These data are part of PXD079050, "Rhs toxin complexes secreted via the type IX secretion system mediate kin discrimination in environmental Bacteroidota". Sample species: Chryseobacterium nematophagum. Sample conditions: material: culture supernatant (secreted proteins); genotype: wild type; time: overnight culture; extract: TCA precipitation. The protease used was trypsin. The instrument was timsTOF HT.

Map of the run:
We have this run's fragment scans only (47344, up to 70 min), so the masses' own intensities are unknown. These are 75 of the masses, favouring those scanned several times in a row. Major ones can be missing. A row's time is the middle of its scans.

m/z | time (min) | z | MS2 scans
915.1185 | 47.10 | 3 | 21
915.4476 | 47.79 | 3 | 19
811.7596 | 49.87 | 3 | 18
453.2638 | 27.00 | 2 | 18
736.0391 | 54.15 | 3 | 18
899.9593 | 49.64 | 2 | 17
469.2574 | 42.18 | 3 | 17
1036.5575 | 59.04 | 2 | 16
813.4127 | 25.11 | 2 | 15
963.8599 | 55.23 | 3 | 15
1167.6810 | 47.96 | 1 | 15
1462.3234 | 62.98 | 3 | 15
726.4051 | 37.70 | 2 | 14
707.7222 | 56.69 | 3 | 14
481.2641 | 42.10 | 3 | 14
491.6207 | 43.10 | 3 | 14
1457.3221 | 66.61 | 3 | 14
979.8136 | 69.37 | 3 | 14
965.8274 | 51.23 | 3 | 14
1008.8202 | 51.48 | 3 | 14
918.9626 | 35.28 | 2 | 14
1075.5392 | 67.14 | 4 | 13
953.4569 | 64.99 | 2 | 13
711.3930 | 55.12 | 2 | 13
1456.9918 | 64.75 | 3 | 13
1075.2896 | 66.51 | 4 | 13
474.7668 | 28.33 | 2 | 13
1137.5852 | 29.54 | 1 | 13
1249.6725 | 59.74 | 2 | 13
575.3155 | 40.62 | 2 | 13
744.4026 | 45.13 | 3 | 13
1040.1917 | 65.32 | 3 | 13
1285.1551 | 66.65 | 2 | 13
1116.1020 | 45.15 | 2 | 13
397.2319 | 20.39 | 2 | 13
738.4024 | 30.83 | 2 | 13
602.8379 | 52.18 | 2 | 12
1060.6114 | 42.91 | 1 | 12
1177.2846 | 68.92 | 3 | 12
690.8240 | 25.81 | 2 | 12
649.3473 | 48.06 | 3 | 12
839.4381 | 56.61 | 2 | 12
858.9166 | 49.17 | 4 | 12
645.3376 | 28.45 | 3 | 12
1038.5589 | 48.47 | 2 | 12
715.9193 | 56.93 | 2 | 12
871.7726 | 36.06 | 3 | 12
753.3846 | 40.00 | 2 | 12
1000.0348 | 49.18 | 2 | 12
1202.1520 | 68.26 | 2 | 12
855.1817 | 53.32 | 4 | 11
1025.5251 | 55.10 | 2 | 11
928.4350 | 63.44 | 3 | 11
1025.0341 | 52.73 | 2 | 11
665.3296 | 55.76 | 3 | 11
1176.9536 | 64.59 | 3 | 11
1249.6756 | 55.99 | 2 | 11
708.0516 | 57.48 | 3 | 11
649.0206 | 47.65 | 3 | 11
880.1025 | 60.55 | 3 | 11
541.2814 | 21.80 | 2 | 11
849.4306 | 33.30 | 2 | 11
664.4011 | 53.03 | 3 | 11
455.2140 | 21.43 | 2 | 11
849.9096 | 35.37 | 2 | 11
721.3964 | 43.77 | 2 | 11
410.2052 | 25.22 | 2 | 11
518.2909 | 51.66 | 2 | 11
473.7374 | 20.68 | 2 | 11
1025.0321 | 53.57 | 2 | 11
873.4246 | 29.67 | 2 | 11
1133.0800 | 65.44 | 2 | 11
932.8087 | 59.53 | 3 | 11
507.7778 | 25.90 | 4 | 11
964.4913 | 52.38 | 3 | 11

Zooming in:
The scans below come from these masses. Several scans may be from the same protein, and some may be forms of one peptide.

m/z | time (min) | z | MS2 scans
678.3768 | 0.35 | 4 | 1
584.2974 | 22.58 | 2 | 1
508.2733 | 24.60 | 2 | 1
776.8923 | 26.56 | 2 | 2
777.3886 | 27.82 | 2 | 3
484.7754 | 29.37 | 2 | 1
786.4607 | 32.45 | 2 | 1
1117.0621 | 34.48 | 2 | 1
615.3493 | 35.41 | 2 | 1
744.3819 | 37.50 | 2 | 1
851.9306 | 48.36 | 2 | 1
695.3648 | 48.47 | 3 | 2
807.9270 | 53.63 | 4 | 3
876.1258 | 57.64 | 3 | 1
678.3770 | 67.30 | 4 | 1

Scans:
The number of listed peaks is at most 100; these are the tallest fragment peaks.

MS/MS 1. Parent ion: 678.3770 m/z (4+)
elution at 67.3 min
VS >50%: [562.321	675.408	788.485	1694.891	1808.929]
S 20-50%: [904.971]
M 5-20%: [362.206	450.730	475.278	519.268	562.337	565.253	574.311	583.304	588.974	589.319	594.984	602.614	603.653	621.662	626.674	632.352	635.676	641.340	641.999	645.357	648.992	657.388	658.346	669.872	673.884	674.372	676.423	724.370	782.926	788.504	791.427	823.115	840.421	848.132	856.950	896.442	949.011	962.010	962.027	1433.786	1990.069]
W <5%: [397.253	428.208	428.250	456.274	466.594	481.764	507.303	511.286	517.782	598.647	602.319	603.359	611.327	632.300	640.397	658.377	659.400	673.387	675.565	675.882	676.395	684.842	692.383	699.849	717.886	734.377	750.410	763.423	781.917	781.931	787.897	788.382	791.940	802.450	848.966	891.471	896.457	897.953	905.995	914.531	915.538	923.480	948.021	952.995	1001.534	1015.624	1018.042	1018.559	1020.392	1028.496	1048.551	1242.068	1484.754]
Possible identities:
1. VKVEAIGEAHIQ[Deamidated]ASFNNIIISLTNK: 60%
2. VKVEAIGEAHIQASFNNIIISLTNK selected as M+1: 25%
The extra dalton could be deamidation or an isotope peak.
Explained peaks (best match): 362.206 is y3 +TNK, 475.278 is y4 +L, 562.321 is y5 +S, 675.408 is y6 +I, 788.485 is y7 +I, 1015.624 is y9 +NI, 456.274 is b4, 640.397 is b6 +AI, 517.782 is b10^2, 674.372 is b13^2 +IQ[Deamidated]A, 717.886 is b14^2 +S, 791.427 is b15^2 +F, 962.010 is b18^2 +NNI, 1018.559 is b19^2 +I, 657.388 is y6-H2O, 658.377 is y6-NH3, 673.387 is y12-H2O^2, 896.457 is b17-H2O^2, 952.995 is b18-H2O^2, 673.884 is parent-H2O^4, 428.250 is int. KVEA

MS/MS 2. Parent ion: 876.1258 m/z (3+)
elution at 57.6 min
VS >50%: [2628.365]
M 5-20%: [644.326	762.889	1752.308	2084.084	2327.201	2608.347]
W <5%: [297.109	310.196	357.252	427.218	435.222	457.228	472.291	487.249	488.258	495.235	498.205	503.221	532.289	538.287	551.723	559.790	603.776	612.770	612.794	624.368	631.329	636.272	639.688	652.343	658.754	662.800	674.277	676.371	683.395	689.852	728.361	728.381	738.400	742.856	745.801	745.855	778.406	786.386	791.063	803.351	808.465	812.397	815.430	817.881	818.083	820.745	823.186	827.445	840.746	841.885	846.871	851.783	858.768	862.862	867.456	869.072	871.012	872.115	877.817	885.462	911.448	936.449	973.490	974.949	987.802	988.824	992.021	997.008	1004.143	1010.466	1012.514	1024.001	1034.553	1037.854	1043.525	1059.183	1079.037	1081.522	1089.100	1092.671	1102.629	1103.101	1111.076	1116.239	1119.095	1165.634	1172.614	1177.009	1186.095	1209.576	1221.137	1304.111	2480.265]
Possible identities:
1. DAIDKTITDVVSHEFFHTVNPLK: 90%
Explained peaks: 357.252 is y3 +PLK, 808.465 is y7, 1102.629 is y9 +FF, 728.381 is y12^2 +SHE, 827.445 is y14^2 +VV, 992.021 is y17^2 +ITD, 2084.084 is y18 +T, 2327.201 is y20 +DK, 644.326 is b6, 973.490 is b9 +ITD, 487.249 is b9^2, 762.889 is b14^2, 2480.265 is b22, 689.852 is b13-NH3^2

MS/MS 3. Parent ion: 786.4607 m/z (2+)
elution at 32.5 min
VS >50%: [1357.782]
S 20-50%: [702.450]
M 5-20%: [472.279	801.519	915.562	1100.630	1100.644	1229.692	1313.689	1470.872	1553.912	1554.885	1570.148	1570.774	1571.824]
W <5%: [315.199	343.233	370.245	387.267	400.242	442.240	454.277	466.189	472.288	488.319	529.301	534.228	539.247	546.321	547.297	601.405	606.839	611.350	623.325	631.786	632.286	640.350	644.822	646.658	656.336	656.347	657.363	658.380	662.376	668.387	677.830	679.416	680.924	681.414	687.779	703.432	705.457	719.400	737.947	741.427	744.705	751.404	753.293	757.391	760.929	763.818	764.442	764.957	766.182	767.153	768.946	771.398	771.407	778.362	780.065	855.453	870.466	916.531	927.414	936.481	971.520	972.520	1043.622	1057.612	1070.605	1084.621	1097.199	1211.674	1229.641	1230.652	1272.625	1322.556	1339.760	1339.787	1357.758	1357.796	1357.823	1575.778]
Possible identities:
1. TIKEGQNVTLTVLR: 99%
Explained peaks: 387.267 is y3 +VLR, 488.319 is y4 +T, 601.405 is y5 +L, 702.450 is y6 +T, 801.519 is y7 +V, 915.562 is y8 +N, 1043.622 is y9 +Q, 1100.644 is y10 +G, 1229.692 is y11 +E, 1357.782 is y12 +K, 1470.872 is y13 +I, 343.233 is b3 +TIK, 472.279 is b4 +E, 529.301 is b5 +G, 657.363 is b6 +Q, 771.398 is b7 +N, 870.466 is b8 +V, 971.520 is b9 +T, 1084.621 is b10 +L, 370.245 is y3-NH3, 1211.674 is y11-H2O, 606.839 is y11-NH3^2, 1339.760 is y12-H2O, 972.520 is b9 13C

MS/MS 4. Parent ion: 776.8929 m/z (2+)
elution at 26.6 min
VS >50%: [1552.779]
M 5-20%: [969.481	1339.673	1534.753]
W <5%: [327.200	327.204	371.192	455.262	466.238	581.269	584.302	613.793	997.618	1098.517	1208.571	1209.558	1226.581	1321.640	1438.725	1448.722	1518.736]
Possible identities:
1. NVLQEPYKDQYR: 99%
Explained peaks: 466.238 is y3 +QYR, 581.269 is y4 +D, 969.481 is y7 +PYK, 1098.517 is y8 +E, 1226.581 is y9 +Q, 613.793 is y9^2, 1339.673 is y10 +L, 1438.725 is y11 +V, 327.204 is b3 +NVL, 455.262 is b4 +Q, 584.302 is b5 +E, 1208.571 is y9-H2O, 1209.558 is y9-NH3, 1321.640 is y10-H2O, 1552.779 is parent, 371.192 is int. LQE

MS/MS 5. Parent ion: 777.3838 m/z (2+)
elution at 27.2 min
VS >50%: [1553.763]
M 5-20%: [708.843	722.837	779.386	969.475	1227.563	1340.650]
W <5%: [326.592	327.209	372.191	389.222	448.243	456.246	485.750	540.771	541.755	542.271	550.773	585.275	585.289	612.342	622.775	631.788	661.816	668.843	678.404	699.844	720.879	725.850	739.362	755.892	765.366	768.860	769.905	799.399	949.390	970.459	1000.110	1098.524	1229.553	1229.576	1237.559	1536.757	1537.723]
Relative to scan 4, the neutral mass is about 0.98 Da heavier. Recurring here: that scan's y7 and y8. Shifted by that mass: that scan's b4 to 456.246, b5 to 585.289, y9 to 1227.563, y10 to 1340.650.
Possible identities:
1. NVLQ[Deamidated]EPYKDQYR: 75%
Explained peaks: 969.475 is y7, 1098.524 is y8 +E, 1227.563 is y9 +Q[Deamidated], 1340.650 is y10 +L, 456.246 is b4, 585.289 is b5 +E, 1553.763 is parent, 372.191 is int. KDQ, 389.222 is int. PYK

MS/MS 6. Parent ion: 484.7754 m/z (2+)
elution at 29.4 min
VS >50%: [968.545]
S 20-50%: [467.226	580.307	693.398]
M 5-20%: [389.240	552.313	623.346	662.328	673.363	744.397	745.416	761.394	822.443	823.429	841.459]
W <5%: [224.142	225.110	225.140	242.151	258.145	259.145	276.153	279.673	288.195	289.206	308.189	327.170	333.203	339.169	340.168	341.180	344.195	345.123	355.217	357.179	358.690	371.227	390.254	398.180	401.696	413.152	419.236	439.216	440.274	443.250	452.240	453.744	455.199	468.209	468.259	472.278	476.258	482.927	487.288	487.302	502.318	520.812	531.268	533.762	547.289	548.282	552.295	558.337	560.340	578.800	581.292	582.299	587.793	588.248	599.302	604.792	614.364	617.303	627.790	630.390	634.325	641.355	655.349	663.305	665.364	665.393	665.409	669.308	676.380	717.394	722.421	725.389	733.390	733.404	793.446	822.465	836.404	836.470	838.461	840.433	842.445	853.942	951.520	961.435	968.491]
Possible identities:
1. [Gln->pyro-Glu]-QINQLIEK: 98%
Explained peaks: 276.153 is y2 +EK, 389.240 is y3 +I, 502.318 is y4 +L, 630.390 is y5 +Q, 339.169 is b3 +[Gln->pyro-Glu]-QIN, 467.226 is b4 +Q, 580.307 is b5 +L, 693.398 is b6 +I, 822.443 is b7 +E, 258.145 is y2-H2O, 371.227 is y3-H2O, 676.380 is b6-NH3, 552.313 is a5, 476.258 is parent-NH3^2, 968.545 is parent
Likely co-fragmented peptide: VRYENVFNAPADAPSKR [z=4] - 487.302 is y4, 548.282 is b4, 558.337 is y5, 662.328 is b5, 673.363 is y6, 744.397 is y7, 761.394 is b6, 841.459 is y8

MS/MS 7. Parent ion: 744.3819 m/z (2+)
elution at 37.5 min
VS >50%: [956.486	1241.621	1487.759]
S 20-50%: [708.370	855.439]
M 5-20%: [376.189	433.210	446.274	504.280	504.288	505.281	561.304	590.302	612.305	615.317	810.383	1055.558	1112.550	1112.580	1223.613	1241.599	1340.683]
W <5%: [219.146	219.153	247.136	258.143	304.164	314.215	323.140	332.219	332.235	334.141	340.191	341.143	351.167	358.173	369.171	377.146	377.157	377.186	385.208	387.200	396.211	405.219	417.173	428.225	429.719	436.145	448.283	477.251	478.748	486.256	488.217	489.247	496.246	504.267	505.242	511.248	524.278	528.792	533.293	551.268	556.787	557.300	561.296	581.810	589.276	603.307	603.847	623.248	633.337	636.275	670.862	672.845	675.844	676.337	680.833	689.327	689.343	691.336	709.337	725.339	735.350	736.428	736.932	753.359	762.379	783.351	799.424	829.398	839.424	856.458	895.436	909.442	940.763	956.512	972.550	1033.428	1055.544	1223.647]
Possible identities:
1. FVEGVTFFDNKGK: 99%
Explained peaks: 332.235 is y3 +KGK, 446.274 is y4 +N, 561.296 is y5 +D, 708.370 is y6 +F, 855.439 is y7 +F, 428.225 is y7^2, 956.486 is y8 +T, 478.748 is y8^2, 1055.558 is y9 +V, 1112.580 is y10 +G, 556.787 is y10^2, 1241.621 is y11 +E, 1340.683 is y12 +V, 376.189 is b3 +FVE, 433.210 is b4 +G, 691.336 is y6-NH3, 1223.613 is y11-H2O, 612.305 is y11-H2O^2, 358.173 is b3-H2O, 615.317 is b6-H2O, 762.379 is b7-H2O, 1487.759 is parent, 377.146 is int. FDN, 385.208 is int. VEGV, 505.242 is int. FDNK

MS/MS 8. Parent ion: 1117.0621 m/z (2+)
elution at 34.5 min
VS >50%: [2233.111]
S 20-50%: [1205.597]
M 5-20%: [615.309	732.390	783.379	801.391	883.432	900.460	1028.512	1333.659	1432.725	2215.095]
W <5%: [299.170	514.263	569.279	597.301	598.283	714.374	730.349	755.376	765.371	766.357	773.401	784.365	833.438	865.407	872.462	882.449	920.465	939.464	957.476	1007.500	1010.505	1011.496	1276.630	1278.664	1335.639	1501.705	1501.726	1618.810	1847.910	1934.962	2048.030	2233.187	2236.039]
Possible identities: unidentified

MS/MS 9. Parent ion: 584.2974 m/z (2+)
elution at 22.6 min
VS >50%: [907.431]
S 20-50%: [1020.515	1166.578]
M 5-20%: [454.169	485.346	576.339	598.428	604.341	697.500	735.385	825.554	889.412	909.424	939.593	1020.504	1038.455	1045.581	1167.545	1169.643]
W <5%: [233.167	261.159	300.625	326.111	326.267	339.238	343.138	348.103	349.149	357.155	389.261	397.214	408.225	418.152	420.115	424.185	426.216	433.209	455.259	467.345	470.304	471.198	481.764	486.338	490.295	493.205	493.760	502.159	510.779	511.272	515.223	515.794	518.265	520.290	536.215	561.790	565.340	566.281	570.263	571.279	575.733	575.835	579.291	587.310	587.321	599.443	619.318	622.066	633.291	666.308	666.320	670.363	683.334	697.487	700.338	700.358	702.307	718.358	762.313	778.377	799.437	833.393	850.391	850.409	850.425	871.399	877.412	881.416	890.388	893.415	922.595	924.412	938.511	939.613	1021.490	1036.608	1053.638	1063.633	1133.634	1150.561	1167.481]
Possible identities:
1. FLGDMNTNKK: 99%
Explained peaks: 490.295 is y4, 604.341 is y5 +N, 735.385 is y6 +M, 850.409 is y7 +D, 907.431 is y8 +G, 1020.515 is y9 +L, 261.159 is b2 +FL, 433.209 is b4 +GD, 587.310 is y5-NH3, 718.358 is y6-NH3, 889.412 is y8-H2O, 762.313 is b7-NH3, 233.167 is a2
Likely co-fragmented peptide: NNNQVLPLKK [z=2] - 343.138 is b3, 471.198 is b4, 485.346 is y4, 570.263 is b5, 598.428 is y5, 697.500 is y6, 825.554 is y7, 939.593 is y8, 1053.638 is y9

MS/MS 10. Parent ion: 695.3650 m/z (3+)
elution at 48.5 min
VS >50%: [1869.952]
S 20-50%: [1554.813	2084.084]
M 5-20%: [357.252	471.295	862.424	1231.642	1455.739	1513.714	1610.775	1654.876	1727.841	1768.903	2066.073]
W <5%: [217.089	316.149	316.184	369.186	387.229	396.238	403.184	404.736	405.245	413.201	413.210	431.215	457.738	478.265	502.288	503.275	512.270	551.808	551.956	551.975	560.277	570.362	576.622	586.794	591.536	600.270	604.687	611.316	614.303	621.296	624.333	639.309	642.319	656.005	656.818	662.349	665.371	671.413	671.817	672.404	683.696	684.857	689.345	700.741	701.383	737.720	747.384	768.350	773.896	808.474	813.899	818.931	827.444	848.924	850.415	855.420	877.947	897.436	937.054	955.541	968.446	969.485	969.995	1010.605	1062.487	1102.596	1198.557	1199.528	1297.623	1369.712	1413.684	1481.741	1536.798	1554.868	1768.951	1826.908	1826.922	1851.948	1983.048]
Against scan 2, the neutral mass is about 542.28 Da lighter. Recurring here: scan 2's y3, y7 and y14^2. Moved by the same mass: that scan's b9 to 431.215 (b4 here).
Possible identities:
1. TITDVVSHEFFHTVNPLK: 99%
Explained peaks: 357.252 is y3 +PLK, 471.295 is y4 +N, 570.362 is y5 +V, 671.413 is y6 +T, 808.474 is y7 +H, 404.736 is y7^2, 955.541 is y8 +F, 478.265 is y8^2, 1102.596 is y9 +F, 551.808 is y9^2, 1231.642 is y10 +E, 684.857 is y11^2 +H, 1455.739 is y12 +S, 1554.813 is y13 +V, 827.444 is y14^2 +V, 1768.903 is y15 +D, 1869.952 is y16 +T, 1983.048 is y17 +I, 316.184 is b3 +TIT, 431.215 is b4 +D, 1413.684 is b12, 1727.841 is b15 +TVN, 969.485 is b17^2 +PL, 1536.798 is y13-H2O, 818.931 is y14-NH3^2, 1851.948 is y16-H2O, 413.201 is b4-H2O, 512.270 is b5-H2O, 855.420 is b15-H2O^2, 2084.084 is parent, 316.149 is int. TDV, 969.995 is b17^2 13C

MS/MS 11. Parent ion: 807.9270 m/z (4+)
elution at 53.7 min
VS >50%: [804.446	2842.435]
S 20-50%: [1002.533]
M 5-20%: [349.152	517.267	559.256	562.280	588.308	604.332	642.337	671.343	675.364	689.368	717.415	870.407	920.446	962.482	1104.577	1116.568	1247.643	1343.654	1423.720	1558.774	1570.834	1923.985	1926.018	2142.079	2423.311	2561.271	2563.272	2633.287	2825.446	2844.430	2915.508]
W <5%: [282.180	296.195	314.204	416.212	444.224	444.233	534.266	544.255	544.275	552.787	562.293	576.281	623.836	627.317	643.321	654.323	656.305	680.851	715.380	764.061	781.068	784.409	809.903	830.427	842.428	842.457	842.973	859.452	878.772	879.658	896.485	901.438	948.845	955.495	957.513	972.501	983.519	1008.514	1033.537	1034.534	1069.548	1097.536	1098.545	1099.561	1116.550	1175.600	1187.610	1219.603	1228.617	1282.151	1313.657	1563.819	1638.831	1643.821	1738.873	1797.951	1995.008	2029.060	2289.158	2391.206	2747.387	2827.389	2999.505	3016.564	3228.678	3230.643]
Possible identities: no confident match

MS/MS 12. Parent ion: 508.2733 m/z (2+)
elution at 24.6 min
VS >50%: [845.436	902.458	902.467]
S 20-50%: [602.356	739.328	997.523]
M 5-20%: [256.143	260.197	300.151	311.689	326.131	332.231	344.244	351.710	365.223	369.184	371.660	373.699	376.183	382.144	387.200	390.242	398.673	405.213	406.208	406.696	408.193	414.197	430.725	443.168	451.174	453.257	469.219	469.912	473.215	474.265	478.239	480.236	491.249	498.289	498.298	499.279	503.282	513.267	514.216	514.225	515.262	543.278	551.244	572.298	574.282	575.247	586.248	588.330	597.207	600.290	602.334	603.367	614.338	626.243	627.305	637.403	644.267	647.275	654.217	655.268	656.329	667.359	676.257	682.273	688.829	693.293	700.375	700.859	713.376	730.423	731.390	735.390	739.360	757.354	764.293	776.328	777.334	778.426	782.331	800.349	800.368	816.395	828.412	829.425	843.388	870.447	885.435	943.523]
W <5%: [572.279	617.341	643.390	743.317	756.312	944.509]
Possible identities:
1. IGNEVNELK: 99%
Explained peaks: 260.197 is y2 +LK, 503.282 is y4 +NE, 602.356 is y5 +V, 731.390 is y6 +E, 845.436 is y7 +N, 902.458 is y8 +G, 414.197 is b4, 513.267 is b5 +V, 627.305 is b6 +N, 713.376 is y6-H2O, 828.412 is y7-NH3, 885.435 is y8-NH3, 739.328 is b7-NH3

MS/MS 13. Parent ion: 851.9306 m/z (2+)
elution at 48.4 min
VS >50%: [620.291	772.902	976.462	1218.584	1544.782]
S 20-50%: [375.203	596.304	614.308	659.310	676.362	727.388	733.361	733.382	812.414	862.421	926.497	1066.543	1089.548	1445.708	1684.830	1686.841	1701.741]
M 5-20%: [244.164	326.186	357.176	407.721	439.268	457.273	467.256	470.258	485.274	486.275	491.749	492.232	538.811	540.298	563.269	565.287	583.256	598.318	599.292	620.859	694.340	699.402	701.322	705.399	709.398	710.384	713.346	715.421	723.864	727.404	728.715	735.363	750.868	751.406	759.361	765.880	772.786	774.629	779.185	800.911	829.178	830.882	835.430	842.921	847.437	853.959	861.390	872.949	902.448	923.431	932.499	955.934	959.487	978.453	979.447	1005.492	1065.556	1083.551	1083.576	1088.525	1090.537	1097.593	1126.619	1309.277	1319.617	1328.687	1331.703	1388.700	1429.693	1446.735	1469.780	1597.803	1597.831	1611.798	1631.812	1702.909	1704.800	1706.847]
Possible identities:
1. ASVGGLEINEIGGMMPK: 99%
Explained peaks: 244.164 is y2 +PK, 375.203 is y3 +M, 563.269 is y5 +GM, 620.291 is y6 +G, 733.382 is y7 +I, 862.421 is y8 +E, 976.462 is y9 +N, 1089.548 is y10 +I, 1218.584 is y11 +E, 1388.700 is y13 +GL, 1445.708 is y14 +G, 1544.782 is y15 +V, 772.902 is y15^2, 1631.812 is y16 +S, 485.274 is b6, 614.308 is b7 +E, 727.404 is b8 +I, 1083.576 is b11 +NEI, 467.256 is b6-H2O, 596.304 is b7-H2O, 709.398 is b8-H2O, 1065.556 is b11-H2O, 1066.543 is b11-NH3, 699.402 is a8, 842.921 is parent-H2O^2, 357.176 is int. EIN

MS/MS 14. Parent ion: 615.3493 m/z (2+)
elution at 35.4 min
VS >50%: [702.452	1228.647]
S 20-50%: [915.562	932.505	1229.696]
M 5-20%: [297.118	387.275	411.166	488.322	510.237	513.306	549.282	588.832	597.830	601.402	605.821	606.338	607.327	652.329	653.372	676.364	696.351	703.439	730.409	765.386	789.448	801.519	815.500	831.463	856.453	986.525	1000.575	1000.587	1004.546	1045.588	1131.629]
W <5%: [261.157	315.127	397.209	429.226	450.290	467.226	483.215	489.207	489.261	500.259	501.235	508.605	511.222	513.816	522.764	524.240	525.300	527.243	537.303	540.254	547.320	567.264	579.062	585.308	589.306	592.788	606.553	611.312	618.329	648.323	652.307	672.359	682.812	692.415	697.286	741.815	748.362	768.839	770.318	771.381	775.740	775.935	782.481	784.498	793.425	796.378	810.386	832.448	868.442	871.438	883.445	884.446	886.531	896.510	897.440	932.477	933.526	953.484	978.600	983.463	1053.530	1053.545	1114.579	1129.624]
Compared with scan 3, this peptide measures about 342.22 Da lighter. The peaks in common include scan 3's y3, y4, y5, y6, y7 and y8.
Possible identities:
1. EGQNVTLTVLR: 99%
Explained peaks: 387.275 is y3 +VLR, 488.322 is y4 +T, 601.402 is y5 +L, 702.452 is y6 +T, 801.519 is y7 +V, 915.562 is y8 +N, 315.127 is b3 +EGQ, 784.498 is y7-NH3, 513.306 is y9-H2O^2, 297.118 is b3-H2O, 411.166 is b4-H2O, 510.237 is b5-H2O, 511.222 is b5-NH3, 606.338 is parent-H2O^2

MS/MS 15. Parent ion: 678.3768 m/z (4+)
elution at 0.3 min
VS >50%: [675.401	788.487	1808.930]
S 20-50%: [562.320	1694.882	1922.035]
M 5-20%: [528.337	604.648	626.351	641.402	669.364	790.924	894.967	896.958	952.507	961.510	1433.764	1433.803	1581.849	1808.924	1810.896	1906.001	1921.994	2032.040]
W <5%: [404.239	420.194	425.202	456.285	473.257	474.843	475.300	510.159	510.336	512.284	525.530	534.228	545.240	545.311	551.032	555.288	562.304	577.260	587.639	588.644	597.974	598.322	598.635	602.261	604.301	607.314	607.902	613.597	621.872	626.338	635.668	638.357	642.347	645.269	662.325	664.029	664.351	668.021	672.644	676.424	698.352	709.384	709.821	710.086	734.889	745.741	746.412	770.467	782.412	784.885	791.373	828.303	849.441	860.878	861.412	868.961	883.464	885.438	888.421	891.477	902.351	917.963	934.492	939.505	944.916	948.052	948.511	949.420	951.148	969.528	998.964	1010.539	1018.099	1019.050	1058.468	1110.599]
Possible identities:
1. VKVEAIGEAHIQASFNNIIISLTNK selected as M+1: 80%
2. VKVEAIGEAHIQASFNN[Deamidated]IIISLTNK: 5%
3. VKVEAIGEAHIQASFN[Deamidated]NIIISLTNK: 5%
Explained peaks (best match): 562.320 is y5, 675.401 is y6 +I, 788.487 is y7 +I, 456.285 is b4, 638.357 is b12^2, 1433.764 is b14 +AS, 790.924 is b15^2 +F, 1694.882 is b16 +N, 1808.930 is b17 +N, 1921.994 is b18 +I, 961.510 is b18^2, 745.741 is b21^3 +IIS, 709.384 is y13-NH3^2, 782.412 is b15-NH3^2, 952.507 is b18-H2O^2

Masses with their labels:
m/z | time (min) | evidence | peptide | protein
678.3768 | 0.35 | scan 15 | VKVEAIGEAHIQASFNNIIISLTNK selected as M+1 (modification uncertain) | rpsK
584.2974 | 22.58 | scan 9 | FLGDMNTNKK | Peptidase M61 (A0A3M7LA91)
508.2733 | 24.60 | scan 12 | IGNEVNELK | Aminotransferase class I/II-fold pyridoxal phosphate-dependent enzyme (A0A3M7L6C9)
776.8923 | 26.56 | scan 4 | NVLQEPYKDQYR | Peptidase M61 (A0A3M7LA91)
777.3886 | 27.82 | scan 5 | NVLQ[Deamidated]EPYKDQYR (uncertain) | Peptidase M61 (A0A3M7LA91), if the peptide is right
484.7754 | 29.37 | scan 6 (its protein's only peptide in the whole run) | [Gln->pyro-Glu]-QINQLIEK | T9SS C-terminal target domain-containing protein (A0A3M7LDK1) (rests on one peptide)
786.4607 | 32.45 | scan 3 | TIKEGQNVTLTVLR | Peptidase M61 (A0A3M7LA91)
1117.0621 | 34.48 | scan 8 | unknown | -
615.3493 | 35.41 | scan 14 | EGQNVTLTVLR | Peptidase M61 (A0A3M7LA91)
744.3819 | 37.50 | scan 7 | FVEGVTFFDNKGK | Peptidase M61 (A0A3M7LA91)
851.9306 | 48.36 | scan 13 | ASVGGLEINEIGGMMPK | Aminotransferase class I/II-fold pyridoxal phosphate-dependent enzyme (A0A3M7L6C9)
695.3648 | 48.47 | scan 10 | TITDVVSHEFFHTVNPLK | Peptidase M61 (A0A3M7LA91)
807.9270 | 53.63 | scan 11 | unknown | -
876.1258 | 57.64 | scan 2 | DAIDKTITDVVSHEFFHTVNPLK | Peptidase M61 (A0A3M7LA91)
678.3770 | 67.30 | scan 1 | VKVEAIGEAHIQ[Deamidated]ASFNNIIISLTNK (uncertain) | rpsK

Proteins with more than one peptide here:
- Scans 2, 3, 4, 7, 9, 10 and 14: 7 peptides of Peptidase M61 (D1632_12180, A0A3M7LA91). These scans cover residues 69-81, 245-254, 292-314, 386-397 and 558-571 of its 618 residues. Scan 5 may belong here too.
- Scans 12 and 13: 2 peptides of Aminotransferase class I/II-fold pyridoxal phosphate-dependent enzyme (D1632_11650, A0A3M7L6C9). These scans cover residues 18-26 and 392-408 of its 417 residues.